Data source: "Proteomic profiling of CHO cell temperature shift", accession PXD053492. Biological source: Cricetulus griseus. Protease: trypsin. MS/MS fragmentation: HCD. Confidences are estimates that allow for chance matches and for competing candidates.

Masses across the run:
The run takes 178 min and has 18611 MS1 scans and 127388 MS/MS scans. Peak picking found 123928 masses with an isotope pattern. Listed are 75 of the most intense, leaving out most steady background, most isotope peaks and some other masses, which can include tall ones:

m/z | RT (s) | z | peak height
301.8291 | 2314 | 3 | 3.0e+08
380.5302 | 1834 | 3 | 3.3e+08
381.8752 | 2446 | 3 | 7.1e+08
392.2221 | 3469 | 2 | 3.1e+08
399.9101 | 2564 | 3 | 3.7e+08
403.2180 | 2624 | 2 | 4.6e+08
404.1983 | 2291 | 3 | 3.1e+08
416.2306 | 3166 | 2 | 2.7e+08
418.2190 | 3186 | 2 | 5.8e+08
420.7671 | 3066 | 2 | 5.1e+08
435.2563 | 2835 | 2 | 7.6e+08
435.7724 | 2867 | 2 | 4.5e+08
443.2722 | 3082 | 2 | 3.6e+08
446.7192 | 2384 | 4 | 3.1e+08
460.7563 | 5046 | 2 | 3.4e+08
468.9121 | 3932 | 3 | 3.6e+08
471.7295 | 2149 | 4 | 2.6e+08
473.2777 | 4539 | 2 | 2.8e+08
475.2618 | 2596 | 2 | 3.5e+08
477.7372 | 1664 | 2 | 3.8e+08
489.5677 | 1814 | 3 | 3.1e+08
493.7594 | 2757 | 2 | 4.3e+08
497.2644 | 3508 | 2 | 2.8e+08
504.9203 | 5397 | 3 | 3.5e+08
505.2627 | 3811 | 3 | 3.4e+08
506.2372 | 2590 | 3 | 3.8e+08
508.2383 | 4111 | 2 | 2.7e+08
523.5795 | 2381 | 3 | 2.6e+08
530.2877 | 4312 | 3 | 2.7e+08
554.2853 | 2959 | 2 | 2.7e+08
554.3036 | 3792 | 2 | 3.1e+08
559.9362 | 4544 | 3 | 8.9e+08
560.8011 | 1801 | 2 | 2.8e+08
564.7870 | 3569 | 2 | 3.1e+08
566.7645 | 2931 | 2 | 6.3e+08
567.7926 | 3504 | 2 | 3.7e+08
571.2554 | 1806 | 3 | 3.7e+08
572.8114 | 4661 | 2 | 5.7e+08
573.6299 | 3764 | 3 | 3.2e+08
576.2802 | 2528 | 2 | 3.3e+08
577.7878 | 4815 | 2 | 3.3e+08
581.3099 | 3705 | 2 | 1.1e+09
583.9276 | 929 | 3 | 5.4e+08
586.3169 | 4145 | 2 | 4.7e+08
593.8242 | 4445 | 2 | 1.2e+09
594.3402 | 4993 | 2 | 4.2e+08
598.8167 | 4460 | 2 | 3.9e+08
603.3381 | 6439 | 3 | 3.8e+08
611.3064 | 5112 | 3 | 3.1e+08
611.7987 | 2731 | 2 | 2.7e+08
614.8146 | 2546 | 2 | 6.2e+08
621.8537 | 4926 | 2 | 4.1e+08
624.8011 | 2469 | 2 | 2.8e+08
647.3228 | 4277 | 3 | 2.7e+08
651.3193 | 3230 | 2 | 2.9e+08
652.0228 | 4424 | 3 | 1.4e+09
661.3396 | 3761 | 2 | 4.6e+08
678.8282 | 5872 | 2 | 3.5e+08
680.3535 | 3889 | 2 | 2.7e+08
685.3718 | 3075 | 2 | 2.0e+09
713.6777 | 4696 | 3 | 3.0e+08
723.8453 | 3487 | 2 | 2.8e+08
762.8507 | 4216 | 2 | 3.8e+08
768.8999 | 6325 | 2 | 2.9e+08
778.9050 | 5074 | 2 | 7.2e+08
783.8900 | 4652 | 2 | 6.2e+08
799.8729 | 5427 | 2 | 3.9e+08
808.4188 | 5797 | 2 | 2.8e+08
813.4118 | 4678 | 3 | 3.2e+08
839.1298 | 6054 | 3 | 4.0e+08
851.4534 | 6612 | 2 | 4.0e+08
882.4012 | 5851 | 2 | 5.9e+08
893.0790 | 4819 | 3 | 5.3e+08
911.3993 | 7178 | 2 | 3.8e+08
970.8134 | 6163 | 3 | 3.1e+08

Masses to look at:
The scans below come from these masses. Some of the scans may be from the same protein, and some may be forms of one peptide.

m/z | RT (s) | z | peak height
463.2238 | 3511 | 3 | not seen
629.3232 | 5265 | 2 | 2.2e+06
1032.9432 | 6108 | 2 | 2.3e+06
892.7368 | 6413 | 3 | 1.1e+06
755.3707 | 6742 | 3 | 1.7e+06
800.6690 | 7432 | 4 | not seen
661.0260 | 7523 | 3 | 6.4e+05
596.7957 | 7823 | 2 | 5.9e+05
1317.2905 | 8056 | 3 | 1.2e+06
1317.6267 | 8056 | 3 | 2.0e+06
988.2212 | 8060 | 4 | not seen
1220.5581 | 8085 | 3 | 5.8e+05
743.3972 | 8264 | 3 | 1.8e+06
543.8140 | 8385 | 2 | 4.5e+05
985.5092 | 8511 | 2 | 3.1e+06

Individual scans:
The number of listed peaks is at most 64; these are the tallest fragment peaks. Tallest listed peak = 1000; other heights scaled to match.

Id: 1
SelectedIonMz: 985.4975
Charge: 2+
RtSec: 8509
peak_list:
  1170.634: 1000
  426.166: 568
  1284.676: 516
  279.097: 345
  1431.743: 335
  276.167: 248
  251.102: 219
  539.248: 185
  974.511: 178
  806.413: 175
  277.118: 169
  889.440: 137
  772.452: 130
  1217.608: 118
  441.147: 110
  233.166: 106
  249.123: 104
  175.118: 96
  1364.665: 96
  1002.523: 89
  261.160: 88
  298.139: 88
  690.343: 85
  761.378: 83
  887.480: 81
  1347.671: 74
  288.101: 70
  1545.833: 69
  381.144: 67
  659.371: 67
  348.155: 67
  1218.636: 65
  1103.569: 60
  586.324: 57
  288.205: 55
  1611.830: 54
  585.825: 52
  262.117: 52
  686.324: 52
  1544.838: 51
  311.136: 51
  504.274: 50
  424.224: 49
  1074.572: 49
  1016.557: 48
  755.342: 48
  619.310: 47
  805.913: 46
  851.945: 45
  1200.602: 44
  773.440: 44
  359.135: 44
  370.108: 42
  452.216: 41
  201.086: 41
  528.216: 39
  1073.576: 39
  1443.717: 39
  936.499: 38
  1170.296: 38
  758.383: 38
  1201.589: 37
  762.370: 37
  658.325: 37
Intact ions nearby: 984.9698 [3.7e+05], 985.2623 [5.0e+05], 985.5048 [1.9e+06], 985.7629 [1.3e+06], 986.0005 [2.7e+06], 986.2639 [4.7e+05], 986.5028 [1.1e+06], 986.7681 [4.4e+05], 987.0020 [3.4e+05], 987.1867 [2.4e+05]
Annotation:
- 175.118: y1+ +R
- 288.205: y2+ +I
- 659.371: y5+ +EEI
- 772.452: y6+ +I
- 887.480: y7+ +D
- 974.511: y8+ +S
- 1073.576: y9+ +V
- 1170.634: y10+ +P
- 585.825: y10++
- 1284.676: y11+ +N
- 1431.743: y12+ +F
- 1544.838: y13+ +L
- 279.097: b2+ +DY
- 426.166: b3+ +F
- 539.248: b4+ +L
- 686.324: b5+ +F
- 251.102: a2+
- 658.325: a5+
- 233.166: internal FL-CO
- 261.160: internal FL
- 262.117: internal FN
- 311.136: internal YF
- 424.224: internal YFL
- 586.324: y10++ 13C
- 1074.572: y9+ 13C
- 1545.833: y13+ 13C
Best candidate: DYFLFNPVSDIEEIIR
Est. probability: 0.99
Looks chimeric with: FEAPEALFQPHLINVEGVGVAELLFNTIQAADIDTR/4 at m/z 985.26, with y2+ 276.167, b2+ 277.118, b3+ 348.155, y4+ 504.274, y6+ 690.343, y7+ 761.378, y8+ 889.440, y9+ 1002.523, y10+ 1103.569, y11+ 1217.608

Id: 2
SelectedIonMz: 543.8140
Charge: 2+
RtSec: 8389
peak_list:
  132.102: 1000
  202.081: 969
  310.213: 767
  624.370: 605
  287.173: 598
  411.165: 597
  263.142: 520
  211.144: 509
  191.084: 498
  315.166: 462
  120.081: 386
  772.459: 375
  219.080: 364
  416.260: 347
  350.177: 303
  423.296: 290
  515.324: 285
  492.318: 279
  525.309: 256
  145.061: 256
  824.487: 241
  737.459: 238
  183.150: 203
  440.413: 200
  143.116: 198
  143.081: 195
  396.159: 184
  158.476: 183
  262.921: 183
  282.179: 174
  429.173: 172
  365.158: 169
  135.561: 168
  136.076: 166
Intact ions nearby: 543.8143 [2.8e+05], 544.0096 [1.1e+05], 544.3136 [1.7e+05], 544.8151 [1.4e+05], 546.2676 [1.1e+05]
Annotation:
- 132.102: y1+ +L
- 263.142: y2+ +M
- 350.177: y3+ +S
- 772.459: y7+
- 145.061: b2+ +SG
- 202.081: b3+ +G
- 315.166: b4+ +L
- 525.309: b6+ +PL
- 624.370: b7+ +V
- 737.459: b8+ +L
- 824.487: b9+ +S
- 287.173: a4+
- 183.150: internal LP-CO
- 191.084: internal SM-CO
- 211.144: internal LP
- 219.080: internal SM
- 310.213: internal PLV
- 423.296: internal LPLV
Best candidate: SGGLPLVLSML
Est. probability: 0.99

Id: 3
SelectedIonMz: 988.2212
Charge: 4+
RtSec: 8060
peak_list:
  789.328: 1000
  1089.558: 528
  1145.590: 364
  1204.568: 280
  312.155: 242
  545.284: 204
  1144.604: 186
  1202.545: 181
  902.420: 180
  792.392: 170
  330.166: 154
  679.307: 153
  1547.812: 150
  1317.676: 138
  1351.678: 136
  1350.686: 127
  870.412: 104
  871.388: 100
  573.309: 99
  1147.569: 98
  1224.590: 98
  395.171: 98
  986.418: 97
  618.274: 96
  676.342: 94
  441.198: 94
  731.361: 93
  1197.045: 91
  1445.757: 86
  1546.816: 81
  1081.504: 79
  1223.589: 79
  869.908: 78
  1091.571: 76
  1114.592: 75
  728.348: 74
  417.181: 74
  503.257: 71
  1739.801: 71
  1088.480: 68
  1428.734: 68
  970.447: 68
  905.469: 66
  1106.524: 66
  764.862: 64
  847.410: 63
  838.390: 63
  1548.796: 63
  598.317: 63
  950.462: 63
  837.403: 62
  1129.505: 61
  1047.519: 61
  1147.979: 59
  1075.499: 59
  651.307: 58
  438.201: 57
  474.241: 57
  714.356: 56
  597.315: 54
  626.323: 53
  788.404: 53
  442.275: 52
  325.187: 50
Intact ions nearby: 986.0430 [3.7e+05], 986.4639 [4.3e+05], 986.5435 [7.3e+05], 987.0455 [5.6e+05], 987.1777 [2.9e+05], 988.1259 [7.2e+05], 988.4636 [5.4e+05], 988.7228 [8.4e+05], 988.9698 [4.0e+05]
Annotation:
- 679.307: y6+
- 792.392: y7+ +L
- 905.469: y8+ +L
- 1089.558: y10+ +PS
- 545.284: y10++
- 1204.568: y11+ +D
- 1317.676: y12+ +L
- 1445.757: y13+ +Q
- 417.181: b4+
- 871.388: b8+
- 986.418: b9+ +D
- 714.356: y13-H2O++
- 441.198: internal PDLD
Best candidate: LMGDEPDLDPDINKDFFESNVLQLDPSLLTENGMK
Est. probability: 0.90

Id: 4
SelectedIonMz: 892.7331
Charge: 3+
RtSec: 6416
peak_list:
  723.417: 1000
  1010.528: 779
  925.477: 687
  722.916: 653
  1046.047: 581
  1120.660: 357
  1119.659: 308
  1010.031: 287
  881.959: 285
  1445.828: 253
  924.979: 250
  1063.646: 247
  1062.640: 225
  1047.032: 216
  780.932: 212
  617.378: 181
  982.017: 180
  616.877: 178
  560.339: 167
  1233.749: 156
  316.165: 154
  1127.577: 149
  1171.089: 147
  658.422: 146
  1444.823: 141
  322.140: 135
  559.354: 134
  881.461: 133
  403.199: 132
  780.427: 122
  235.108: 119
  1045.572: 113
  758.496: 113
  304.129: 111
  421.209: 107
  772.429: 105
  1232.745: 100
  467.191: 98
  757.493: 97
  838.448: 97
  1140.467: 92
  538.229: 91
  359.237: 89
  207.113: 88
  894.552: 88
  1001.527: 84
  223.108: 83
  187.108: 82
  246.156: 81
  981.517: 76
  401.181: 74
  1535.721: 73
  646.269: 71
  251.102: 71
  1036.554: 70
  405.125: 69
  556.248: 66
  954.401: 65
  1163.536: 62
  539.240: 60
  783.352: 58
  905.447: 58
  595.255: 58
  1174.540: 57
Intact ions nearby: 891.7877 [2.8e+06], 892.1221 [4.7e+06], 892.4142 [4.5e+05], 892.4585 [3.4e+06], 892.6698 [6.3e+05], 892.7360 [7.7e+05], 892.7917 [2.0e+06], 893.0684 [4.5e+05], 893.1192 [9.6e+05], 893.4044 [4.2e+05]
Annotation:
- 905.447: y7+
- 1163.536: y9+ +EE
- 1535.721: y12+ +PQF
- 954.401: b10+
- 1140.467: b11+ +W
Best candidate: GTHGPGMAMNWPQFEEWSLDTQR as its M+1 isotope
Est. probability: 0.40
Other candidates: something unlisted (0.60)

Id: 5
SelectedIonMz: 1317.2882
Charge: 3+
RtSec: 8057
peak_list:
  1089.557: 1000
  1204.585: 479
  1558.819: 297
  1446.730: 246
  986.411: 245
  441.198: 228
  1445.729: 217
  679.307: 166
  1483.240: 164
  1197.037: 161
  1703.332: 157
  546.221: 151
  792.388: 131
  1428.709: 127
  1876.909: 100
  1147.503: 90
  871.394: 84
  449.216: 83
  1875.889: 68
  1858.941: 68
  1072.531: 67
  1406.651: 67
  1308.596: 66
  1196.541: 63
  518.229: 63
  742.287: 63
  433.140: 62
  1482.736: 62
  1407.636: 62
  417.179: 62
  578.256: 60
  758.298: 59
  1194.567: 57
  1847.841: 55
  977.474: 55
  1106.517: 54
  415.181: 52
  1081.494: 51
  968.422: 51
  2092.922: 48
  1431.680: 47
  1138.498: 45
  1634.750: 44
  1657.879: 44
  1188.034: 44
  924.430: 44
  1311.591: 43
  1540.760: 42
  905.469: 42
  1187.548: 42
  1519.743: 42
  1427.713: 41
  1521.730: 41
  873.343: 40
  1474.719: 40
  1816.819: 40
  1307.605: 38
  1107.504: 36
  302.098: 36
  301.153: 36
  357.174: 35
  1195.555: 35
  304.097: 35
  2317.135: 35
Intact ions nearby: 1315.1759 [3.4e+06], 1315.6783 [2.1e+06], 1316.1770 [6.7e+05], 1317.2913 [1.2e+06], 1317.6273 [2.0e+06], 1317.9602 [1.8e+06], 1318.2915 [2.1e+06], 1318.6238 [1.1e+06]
The same neutral mass as scan 3, at another charge and at about the same time. The peaks in common include scan 3's b8+, b9+, y6+, y7+, y8+, y10+, y11+ and y13+.
Annotation:
- 449.216: y4+
- 578.256: y5+ +E
- 679.307: y6+ +T
- 792.388: y7+ +L
- 905.469: y8+ +L
- 1089.557: y10+ +PS
- 1204.585: y11+ +D
- 1445.729: y13+ +QL
- 1558.819: y14+ +L
- 1657.879: y15+ +V
- 1858.941: y17+ +SN
- 1482.736: y26++
- 417.179: b4+
- 546.221: b5+ +E
- 758.298: b7+ +PD
- 871.394: b8+ +L
- 986.411: b9+ +D
- 1196.541: b21++
- 1072.531: y10-NH3+
- 1187.548: y11-NH3+
- 1427.713: y13-H2O+
- 1428.709: y13-NH3+
- 1138.498: b20-NH3++
- 1188.034: b21-NH3++
- 1308.596: b23-NH3++
- 518.229: a5+
- 301.153: internal SNV
- 302.098: internal GDE
- 304.097: internal MGD
- 357.174: internal QLD
- 433.140: internal MGDE
- 441.198: internal PDLD
- 1197.037: b21++ 13C
- 1446.730: y13+ 13C
- 1483.240: y26++ 13C
Best candidate: LMGDEPDLDPDINKDFFESNVLQLDPSLLTENGMK
Est. probability: 0.99

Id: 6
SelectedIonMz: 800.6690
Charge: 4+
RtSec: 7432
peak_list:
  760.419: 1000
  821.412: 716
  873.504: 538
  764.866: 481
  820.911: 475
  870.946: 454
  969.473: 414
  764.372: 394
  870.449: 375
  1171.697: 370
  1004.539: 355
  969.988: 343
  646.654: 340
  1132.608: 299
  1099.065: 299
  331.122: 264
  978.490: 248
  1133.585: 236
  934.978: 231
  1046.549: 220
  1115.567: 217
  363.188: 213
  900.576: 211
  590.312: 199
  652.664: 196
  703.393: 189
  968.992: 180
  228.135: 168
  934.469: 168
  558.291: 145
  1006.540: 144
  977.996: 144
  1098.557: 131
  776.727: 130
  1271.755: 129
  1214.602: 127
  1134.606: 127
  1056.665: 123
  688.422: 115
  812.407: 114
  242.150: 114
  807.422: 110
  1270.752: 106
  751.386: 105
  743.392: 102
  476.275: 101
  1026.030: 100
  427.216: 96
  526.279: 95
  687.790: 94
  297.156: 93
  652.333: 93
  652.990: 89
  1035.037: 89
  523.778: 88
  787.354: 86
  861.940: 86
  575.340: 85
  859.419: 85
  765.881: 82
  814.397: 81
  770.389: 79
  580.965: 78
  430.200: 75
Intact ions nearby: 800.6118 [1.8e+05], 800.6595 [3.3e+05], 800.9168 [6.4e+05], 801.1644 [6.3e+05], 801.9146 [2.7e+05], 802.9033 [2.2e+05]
Annotation:
- 363.188: y3+ +SEK
- 476.275: y4+ +L
- 590.312: y5+ +N
- 703.393: y6+ +L
- 760.419: y7+ +G
- 873.504: y8+ +L
- 1004.539: y9+ +M
- 1132.608: y10+ +Q
- 558.291: b5+
- 787.354: b7+ +ND
- 1214.602: b11+
- 764.372: b14++ +PSE
- 820.911: b15++ +I
- 870.449: b16++ +V
- 934.469: b17++ +Q
- 977.996: b18++ +S
- 652.333: b18+++
- 1098.557: b20++ +LQ
- 743.392: y7-NH3+
- 1115.567: y10-NH3+
- 427.216: b4-NH3+
- 812.407: b15-NH3++
- 861.940: b16-NH3++
- 968.992: b18-H2O++
- 969.473: b18-NH3++
- 1026.030: b19-NH3++
- 228.135: internal VQ
- 242.150: internal LQ
- 652.664: b18+++ 13C
- 821.412: b15++ 13C
- 870.946: b16++ 13C
- 934.978: b17++ 13C
- 978.490: b18++ 13C
- 1099.065: b20++ 13C
Best candidate: SLDKNNDGKIEPSEIVQSLQMLGLNLSEK
Est. probability: 0.99

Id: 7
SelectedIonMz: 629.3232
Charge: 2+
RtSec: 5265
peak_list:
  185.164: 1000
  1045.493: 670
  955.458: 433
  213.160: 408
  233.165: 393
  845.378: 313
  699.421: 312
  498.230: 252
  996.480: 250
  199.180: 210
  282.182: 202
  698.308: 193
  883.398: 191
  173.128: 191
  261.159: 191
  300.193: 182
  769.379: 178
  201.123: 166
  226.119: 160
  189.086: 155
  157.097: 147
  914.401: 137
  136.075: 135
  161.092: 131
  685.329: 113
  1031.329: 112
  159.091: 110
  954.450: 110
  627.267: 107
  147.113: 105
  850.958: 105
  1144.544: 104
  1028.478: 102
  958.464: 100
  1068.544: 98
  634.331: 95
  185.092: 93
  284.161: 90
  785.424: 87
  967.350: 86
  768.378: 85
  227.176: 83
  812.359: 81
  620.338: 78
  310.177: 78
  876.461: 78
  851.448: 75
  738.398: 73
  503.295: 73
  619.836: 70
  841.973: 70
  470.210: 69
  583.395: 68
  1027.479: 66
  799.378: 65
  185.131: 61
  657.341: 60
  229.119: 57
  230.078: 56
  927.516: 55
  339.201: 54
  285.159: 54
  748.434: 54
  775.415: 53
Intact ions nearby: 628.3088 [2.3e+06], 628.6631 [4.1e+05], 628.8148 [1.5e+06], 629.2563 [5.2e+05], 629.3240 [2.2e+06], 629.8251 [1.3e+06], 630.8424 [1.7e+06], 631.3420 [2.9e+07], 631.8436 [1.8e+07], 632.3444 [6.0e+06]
Annotation:
- 498.230: y4+
- 627.267: y5+ +E
- 698.308: y6+ +A
- 845.378: y7+ +F
- 958.464: y8+ +L
- 1045.493: y9+ +S
- 213.160: b2+ +IV
- 300.193: b3+ +S
- 229.119: y2-H2O+
- 1027.479: y9-H2O+
- 282.182: b3-H2O+
- 185.164: a2+
Best candidate: IVSLFAEHNDL
Est. probability: 0.99

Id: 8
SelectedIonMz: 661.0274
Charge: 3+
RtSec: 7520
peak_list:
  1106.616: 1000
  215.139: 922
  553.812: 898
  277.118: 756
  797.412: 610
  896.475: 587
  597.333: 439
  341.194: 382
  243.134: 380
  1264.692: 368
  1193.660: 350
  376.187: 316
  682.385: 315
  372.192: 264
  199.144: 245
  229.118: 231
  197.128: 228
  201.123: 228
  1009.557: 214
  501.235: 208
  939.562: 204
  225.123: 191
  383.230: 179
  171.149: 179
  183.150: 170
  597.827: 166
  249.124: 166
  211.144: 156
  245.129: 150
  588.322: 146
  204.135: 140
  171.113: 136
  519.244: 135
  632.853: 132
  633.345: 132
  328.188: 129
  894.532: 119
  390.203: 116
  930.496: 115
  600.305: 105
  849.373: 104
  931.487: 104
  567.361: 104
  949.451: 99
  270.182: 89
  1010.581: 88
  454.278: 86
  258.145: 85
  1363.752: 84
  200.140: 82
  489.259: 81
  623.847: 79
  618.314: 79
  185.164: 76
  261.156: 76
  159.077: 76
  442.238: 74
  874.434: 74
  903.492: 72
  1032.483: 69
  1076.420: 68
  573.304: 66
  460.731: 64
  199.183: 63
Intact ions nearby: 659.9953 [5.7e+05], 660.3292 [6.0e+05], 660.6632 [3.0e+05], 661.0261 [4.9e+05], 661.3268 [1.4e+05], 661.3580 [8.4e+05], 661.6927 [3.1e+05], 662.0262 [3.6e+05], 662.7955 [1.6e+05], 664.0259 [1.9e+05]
Annotation:
- 204.135: y2+ +GK
- 341.194: y3+ +H
- 454.278: y4+ +I
- 567.361: y5+ +L
- 682.385: y6+ +D
- 797.412: y7+ +D
- 896.475: y8+ +V
- 1009.557: y9+ +L
- 1106.616: y10+ +P
- 553.812: y10++
- 1193.660: y11+ +S
- 597.333: y11++
- 1264.692: y12+ +A
- 632.853: y12++
- 1363.752: y13+ +V
- 243.134: b2+ +EL
- 390.203: b3+ +F
- 519.244: b4+ +E
- 618.314: b5+ +V
- 588.322: y11-H2O++
- 623.847: y12-H2O++
- 225.123: b2-H2O+
- 372.192: b3-H2O+
- 501.235: b4-H2O+
- 600.305: b5-H2O+
- 215.139: a2+
- 159.077: internal AS
- 171.113: internal VA
- 171.149: internal VV-CO
- 183.150: internal PL-CO
- 199.144: internal VV
- 201.123: internal EV-CO
- 211.144: internal PL
- 229.118: internal EV
- 249.124: internal FE-CO
- 258.145: internal VAS
- 270.182: internal VVA
- 277.118: internal FE
- 328.188: internal EVV
- 376.187: internal FEV
Best candidate: ELFEVVASPLVDDLIHGK
Est. probability: 0.99

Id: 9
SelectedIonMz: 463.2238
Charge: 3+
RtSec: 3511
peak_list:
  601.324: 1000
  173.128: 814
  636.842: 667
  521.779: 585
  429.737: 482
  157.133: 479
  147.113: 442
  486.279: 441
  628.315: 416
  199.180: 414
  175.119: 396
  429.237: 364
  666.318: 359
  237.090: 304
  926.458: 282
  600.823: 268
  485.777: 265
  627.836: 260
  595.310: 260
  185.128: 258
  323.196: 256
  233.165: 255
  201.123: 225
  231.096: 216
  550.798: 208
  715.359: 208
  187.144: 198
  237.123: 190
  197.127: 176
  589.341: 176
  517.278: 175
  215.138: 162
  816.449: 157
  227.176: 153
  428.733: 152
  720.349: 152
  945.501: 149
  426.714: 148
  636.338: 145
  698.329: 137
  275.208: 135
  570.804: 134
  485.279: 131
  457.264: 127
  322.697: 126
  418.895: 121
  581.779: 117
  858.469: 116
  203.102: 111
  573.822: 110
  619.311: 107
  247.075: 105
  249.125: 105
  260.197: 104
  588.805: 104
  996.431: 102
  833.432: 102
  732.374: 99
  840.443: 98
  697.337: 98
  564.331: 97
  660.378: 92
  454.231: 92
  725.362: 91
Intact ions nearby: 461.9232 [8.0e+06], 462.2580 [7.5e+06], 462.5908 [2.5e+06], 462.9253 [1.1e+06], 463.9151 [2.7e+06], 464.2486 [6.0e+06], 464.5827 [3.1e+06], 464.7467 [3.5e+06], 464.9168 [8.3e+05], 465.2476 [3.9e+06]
Annotation:
- 147.113: y1+ +K
- 260.197: y2+ +L
- 187.144: y3++ +L
- 732.374: y6+ +DDE
- 926.458: y8+ +GH
- 570.804: y10++ +TI
- 628.315: y11++ +D
- 247.075: b2+ +MD
- 715.359: y6-NH3+
- 426.714: y7-NH3++
- 619.311: y11-H2O++
Best candidate: MDTIGHDDELLK as its M+1 isotope
Est. probability: 0.85
Other candidates: something unlisted (0.15)

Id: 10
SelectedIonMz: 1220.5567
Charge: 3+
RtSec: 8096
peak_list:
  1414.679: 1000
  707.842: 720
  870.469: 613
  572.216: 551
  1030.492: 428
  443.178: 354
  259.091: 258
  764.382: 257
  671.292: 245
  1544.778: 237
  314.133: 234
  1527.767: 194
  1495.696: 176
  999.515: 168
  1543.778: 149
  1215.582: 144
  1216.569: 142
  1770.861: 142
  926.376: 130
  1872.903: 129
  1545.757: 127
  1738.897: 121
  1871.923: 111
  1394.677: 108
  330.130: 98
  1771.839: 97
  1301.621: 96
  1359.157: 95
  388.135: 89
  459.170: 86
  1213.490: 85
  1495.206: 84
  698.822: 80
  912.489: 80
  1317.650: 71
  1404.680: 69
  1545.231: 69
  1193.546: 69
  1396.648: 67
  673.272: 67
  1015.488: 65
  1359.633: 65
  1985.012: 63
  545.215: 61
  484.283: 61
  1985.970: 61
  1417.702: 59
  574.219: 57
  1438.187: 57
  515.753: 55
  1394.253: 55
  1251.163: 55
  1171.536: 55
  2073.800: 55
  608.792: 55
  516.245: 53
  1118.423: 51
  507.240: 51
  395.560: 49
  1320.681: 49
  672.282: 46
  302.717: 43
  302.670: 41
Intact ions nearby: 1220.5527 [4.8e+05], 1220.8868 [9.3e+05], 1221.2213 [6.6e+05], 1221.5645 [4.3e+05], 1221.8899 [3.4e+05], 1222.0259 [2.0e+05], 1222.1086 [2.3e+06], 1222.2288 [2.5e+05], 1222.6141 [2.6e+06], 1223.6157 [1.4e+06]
Annotation:
- 484.283: y4+
- 870.469: y8+
- 1030.492: y9+ +C(cam)
- 515.753: y9++
- 1216.569: y10+ +W
- 608.792: y10++
- 1317.650: y11+ +T
- 1414.679: y12+ +P
- 707.842: y12++
- 1527.767: y13+ +L
- 764.382: y13++
- 1770.861: y15+ +GW
- 1871.923: y16+ +T
- 1985.012: y17+ +L
- 1495.206: y28++
- 314.133: b3+ +(ac)-AAE
- 443.178: b4+ +E
- 572.216: b5+ +E
- 671.292: b6+ +V
- 507.240: y9-NH3++
- 1396.648: y12-H2O+
- 926.376: b9-H2O+
- 1213.490: b12-H2O+
- 259.091: internal EE
- 330.130: internal AEE
- 388.135: internal EEE
- 459.170: internal AEEE
- 545.215: internal PTWC(cam)
- 1495.696: y28++ 13C
Best candidate: (ac)-AAEEEVDSADTAGGSGWLTGWLPTWC(cam)PTSTSHLK
Est. probability: 0.90

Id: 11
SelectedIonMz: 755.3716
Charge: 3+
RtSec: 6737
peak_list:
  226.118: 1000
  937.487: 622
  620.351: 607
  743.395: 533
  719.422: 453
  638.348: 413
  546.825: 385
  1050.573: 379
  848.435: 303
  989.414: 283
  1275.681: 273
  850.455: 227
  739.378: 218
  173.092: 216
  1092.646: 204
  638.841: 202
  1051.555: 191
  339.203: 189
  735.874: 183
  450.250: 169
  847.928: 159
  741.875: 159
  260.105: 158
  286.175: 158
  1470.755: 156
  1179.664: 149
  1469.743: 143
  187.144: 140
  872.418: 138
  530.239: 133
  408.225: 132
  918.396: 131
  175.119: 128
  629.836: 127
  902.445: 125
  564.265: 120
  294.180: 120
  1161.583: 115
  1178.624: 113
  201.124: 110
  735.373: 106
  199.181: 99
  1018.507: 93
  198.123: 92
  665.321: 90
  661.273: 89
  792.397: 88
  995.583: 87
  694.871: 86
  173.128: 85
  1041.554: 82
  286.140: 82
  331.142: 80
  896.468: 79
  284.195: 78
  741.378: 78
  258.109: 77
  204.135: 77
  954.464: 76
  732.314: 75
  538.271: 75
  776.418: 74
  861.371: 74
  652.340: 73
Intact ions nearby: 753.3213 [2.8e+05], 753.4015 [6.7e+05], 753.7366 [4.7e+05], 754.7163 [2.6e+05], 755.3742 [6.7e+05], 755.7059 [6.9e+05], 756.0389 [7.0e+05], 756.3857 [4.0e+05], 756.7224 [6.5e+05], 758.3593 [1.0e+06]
Annotation:
- 175.119: y1+ +R
- 450.250: y3+ +FQ
- 620.351: y5+ +GL
- 719.422: y6+ +V
- 850.455: y7+ +M
- 937.487: y8+ +S
- 1050.573: y9+ +L
- 1178.624: y10+ +Q
- 1275.681: y11+ +P
- 638.348: y11++
- 260.105: b2+ +MQ
- 331.142: b3+ +A
- 530.239: b5+ +QA
- 661.273: b6+ +M
- 732.314: b7+ +A
- 861.371: b8+ +E
- 918.396: b9+ +G
- 989.414: b10+ +A
- 629.836: y11-NH3++
- 226.118: internal GAP
- 258.109: internal AEG
- 339.203: internal PQL
Best candidate: MQAQAMAEGAPQLSMVGLFQR
Est. probability: 0.99

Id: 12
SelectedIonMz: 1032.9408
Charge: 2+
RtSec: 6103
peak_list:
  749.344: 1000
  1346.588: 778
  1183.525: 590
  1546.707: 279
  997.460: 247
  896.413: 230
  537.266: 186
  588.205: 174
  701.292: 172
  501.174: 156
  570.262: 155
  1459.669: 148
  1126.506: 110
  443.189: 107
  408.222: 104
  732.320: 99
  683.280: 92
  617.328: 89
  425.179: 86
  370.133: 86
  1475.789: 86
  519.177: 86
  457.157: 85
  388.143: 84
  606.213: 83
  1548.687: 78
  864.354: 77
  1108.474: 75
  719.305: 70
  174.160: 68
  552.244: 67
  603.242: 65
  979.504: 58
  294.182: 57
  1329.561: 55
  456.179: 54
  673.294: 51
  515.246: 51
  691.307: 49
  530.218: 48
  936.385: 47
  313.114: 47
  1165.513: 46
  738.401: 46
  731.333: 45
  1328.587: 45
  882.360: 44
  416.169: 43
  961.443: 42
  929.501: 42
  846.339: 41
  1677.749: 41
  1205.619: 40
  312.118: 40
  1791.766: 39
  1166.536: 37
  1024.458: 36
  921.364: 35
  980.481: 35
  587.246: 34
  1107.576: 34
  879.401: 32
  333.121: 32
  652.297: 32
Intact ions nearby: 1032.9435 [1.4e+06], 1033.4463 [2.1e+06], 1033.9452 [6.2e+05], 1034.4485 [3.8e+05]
Annotation:
- 294.182: y2+ +FK
- 408.222: y3+ +N
- 537.266: y4+ +E
- 652.297: y5+ +D
- 749.344: y6+ +P
- 896.413: y7+ +F
- 997.460: y8+ +T
- 1126.506: y9+ +E
- 1183.525: y10+ +G
- 1346.588: y11+ +Y
- 1459.669: y12+ +I
- 1546.707: y13+ +S
- 1677.749: y14+ +M
- 1791.766: y16+ +GG
- 388.143: b5+
- 519.177: b6+ +M
- 606.213: b7+ +S
- 719.305: b8+ +I
- 882.360: b9+ +Y
- 731.333: y6-H2O+
- 732.320: y6-NH3+
- 879.401: y7-NH3+
- 1108.474: y9-H2O+
- 1165.513: y10-H2O+
- 1328.587: y11-H2O+
- 1329.561: y11-NH3+
- 313.114: b4-H2O+
- 370.133: b5-H2O+
- 501.174: b6-H2O+
- 588.205: b7-H2O+
- 701.292: b8-H2O+
- 864.354: b9-H2O+
- 921.364: b10-H2O+
- 691.307: a8+
- 333.121: internal GGMS
- 603.242: internal PDENF
Best candidate: DGTGGMSIYGETFPDENFK
Est. probability: 0.99

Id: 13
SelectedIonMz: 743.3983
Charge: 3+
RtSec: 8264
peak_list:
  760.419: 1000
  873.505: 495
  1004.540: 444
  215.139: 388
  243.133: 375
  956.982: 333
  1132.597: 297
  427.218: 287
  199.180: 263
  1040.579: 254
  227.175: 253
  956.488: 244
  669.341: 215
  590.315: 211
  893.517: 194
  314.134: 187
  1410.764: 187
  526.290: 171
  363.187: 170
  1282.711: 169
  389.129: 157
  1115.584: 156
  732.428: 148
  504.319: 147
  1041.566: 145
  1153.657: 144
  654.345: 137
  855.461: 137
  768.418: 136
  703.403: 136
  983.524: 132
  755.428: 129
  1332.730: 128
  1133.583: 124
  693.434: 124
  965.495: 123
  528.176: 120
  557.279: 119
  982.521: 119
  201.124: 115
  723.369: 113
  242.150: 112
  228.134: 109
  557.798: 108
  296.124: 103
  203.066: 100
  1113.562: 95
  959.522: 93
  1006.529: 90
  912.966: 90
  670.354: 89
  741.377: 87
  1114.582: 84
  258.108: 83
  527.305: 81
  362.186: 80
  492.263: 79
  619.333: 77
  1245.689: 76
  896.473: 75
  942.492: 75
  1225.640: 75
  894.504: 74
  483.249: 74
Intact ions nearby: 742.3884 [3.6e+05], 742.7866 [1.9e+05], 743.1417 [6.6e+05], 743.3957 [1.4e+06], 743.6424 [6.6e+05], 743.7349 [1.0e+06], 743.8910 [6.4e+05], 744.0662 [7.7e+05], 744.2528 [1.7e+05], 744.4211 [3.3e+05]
Compared with scan 6, this peptide measures about 971.47 Da lighter. Shared peaks include scan 6's y3+, y5+, y6+, y7+, y8+, y9+ and y10+. Shifted by that mass: that scan's b11+ to 243.133 (b2+ here).
Annotation:
- 363.187: y3+ +SEK
- 590.315: y5+ +NL
- 703.403: y6+ +L
- 760.419: y7+ +G
- 873.505: y8+ +L
- 1004.540: y9+ +M
- 1132.597: y10+ +Q
- 1245.689: y11+ +L
- 1332.730: y12+ +S
- 243.133: b2+ +IE
- 427.218: b4+ +PS
- 669.341: b6+ +EI
- 768.418: b7+ +V
- 896.473: b8+ +Q
- 1114.582: y10-H2O+
- 1115.584: y10-NH3+
- 557.798: y10-H2O++
- 965.495: b9-H2O+
- 215.139: a2+
- 201.124: internal SL
- 228.134: internal VQ
- 242.150: internal LQ
- 296.124: internal EPS-H2O
- 314.134: internal EPS
- 526.290: internal PSEIV
- 654.345: internal PSEIVQ
Best candidate: IEPSEIVQSLQMLGLNLSEK
Est. probability: 0.99

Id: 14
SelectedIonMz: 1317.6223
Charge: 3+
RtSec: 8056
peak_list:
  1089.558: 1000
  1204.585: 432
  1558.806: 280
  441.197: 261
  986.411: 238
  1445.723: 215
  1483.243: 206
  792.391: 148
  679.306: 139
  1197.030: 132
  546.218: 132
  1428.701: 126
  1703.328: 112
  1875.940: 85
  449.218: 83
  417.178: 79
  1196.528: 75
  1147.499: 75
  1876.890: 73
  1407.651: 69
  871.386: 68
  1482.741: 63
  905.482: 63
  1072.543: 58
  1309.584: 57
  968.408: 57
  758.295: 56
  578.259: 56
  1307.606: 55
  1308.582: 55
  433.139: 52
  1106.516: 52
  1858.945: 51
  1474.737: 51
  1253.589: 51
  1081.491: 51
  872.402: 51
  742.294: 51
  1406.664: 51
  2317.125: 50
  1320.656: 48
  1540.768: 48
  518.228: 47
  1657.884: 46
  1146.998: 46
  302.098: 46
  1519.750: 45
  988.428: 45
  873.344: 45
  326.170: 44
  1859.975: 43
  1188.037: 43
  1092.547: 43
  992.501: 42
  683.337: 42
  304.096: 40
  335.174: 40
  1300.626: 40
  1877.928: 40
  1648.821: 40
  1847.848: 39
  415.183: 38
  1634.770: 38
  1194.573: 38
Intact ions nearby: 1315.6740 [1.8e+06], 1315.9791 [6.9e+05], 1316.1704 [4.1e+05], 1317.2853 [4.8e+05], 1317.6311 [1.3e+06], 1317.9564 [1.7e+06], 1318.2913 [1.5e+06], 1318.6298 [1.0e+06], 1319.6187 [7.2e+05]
Against scan 3, the neutral mass is about 0.99 Da heavier. Recurring here: scan 3's b4+, b8+, b9+, y6+, y7+, y8+, y10+ and y11+.
Annotation:
- 335.174: y3+ +GMK
- 449.218: y4+ +N
- 578.259: y5+ +E
- 679.306: y6+ +T
- 792.391: y7+ +L
- 905.482: y8+ +L
- 992.501: y9+ +S
- 1089.558: y10+ +P
- 1204.585: y11+ +D
- 1445.723: y13+ +QL
- 1558.806: y14+ +L
- 1657.884: y15+ +V
- 1858.945: y17+ +SN
- 1320.656: y23++
- 1483.243: y26++ +PDI
- 1540.768: y27++ +D
- 1703.328: y30++ +PDL
- 417.178: b4+
- 546.218: b5+ +E
- 758.295: b7+ +PD
- 871.386: b8+ +L
- 986.411: b9+ +D
- 1147.499: b20++
- 1197.030: b21++ +V
- 1253.589: b22++ +L
- 1072.543: y10-NH3+
- 1300.626: y12-NH3+
- 1428.701: y13-NH3+
- 1474.737: y26-NH3++
- 968.408: b9-H2O+
- 1188.037: b21-H2O++
- 1308.582: b23-H2O++
- 518.228: a5+
- 302.098: internal GDE
- 304.096: internal MGD
- 326.170: internal PDL
- 433.139: internal MGDE
- 441.197: internal PDLD
Best candidate: LMGDEPDLDPDIN(deam)KDFFESNVLQLDPSLLTENGMK
Est. probability: 0.75
Other candidates: LMGDEPDLDPDINKDFFESN(deam)VLQLDPSLLTENGMK (0.05); something unlisted (0.20)

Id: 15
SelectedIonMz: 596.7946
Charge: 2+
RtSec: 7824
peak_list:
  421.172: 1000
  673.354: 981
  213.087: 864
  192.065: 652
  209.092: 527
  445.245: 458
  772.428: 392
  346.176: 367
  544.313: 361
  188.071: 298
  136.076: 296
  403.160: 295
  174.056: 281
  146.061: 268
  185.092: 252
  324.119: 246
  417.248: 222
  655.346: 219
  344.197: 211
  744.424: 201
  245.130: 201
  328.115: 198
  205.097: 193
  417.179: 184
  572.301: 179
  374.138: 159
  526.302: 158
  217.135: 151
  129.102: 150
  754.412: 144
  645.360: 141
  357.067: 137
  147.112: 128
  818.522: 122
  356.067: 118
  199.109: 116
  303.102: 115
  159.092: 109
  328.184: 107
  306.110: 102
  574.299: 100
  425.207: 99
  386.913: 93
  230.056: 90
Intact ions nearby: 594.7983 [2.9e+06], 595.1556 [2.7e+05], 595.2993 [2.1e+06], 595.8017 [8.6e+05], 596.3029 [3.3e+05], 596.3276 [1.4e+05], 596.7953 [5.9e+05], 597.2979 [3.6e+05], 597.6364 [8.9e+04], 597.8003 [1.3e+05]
Annotation:
- 209.092: y1+ +W(kyn)
- 324.119: y2+ +D
- 421.172: y3+ +P
- 199.109: b2+ +TP
- 346.176: b3+ +F
- 445.245: b4+ +V
- 544.313: b5+ +V
- 673.354: b6+ +E
- 772.428: b7+ +V
- 306.110: y2-H2O+
- 403.160: y3-H2O+
- 526.302: b5-H2O+
- 655.346: b6-H2O+
- 754.412: b7-H2O+
- 417.248: a4+
- 645.360: a6+
- 744.424: a7+
- 185.092: internal PD-CO
- 213.087: internal PD
- 217.135: internal PF-CO
- 245.130: internal PF
- 328.184: internal VVE
- 344.197: internal PFV
- 159.092: W immonium
Best candidate: TPFVVEVPDW(kyn)
Est. probability: 0.90

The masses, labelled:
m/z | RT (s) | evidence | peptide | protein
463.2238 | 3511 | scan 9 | MDTIGHDDELLK as its M+1 isotope | Usp9x
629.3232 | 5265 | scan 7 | IVSLFAEHNDL | Eif2s3
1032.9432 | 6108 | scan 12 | DGTGGMSIYGETFPDENFK | Ppic
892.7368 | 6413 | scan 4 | GTHGPGMAMNWPQFEEWSLDTQR as its M+1 isotope (only a guess) | Pacsin3, if the peptide is right
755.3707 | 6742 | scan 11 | MQAQAMAEGAPQLSMVGLFQR | Slc25a24
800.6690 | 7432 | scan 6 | SLDKNNDGKIEPSEIVQSLQMLGLNLSEK | Slc25a24
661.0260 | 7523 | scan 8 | ELFEVVASPLVDDLIHGK | Kif23
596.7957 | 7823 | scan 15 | TPFVVEVPDW(kyn) | Ppic
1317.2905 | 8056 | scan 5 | LMGDEPDLDPDINKDFFESNVLQLDPSLLTENGMK | Usp9x
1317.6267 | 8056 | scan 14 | LMGDEPDLDPDIN(deam)KDFFESNVLQLDPSLLTENGMK (site uncertain) | Usp9x
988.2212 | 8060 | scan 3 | LMGDEPDLDPDINKDFFESNVLQLDPSLLTENGMK | Usp9x
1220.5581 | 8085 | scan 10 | (ac)-AAEEEVDSADTAGGSGWLTGWLPTWC(cam)PTSTSHLK | 1-acylglycerol-3-phosphate O-acyltransferase ABHD5 (A0A8C2MXW6)
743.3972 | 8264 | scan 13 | IEPSEIVQSLQMLGLNLSEK | Slc25a24
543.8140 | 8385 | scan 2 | SGGLPLVLSML | Usp9x
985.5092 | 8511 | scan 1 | DYFLFNPVSDIEEIIR | Slc25a24

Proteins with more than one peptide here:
- Scans 1, 6, 11 and 13: 4 peptides of Mitochondrial adenyl nucleotide antiporter SLC25A24 (Slc25a24, A0A8C2MCZ0). These scans cover residues 97-125, 149-164 and 411-431 of its 475 residues.
- Scans 2, 3, 5, 9 and 14: 3 peptides of ubiquitinyl hydrolase 1 (Usp9x, A0A8C2MVQ0). These scans cover residues 709-743, 1125-1135 and 1960-1971 of its 2558 residues.
- Scans 12 and 15: 2 peptides of Peptidyl-prolyl cis-trans isomerase (Ppic, A0A8C2QEK9). These scans cover residues 105-123 and 203-212 of its 212 residues.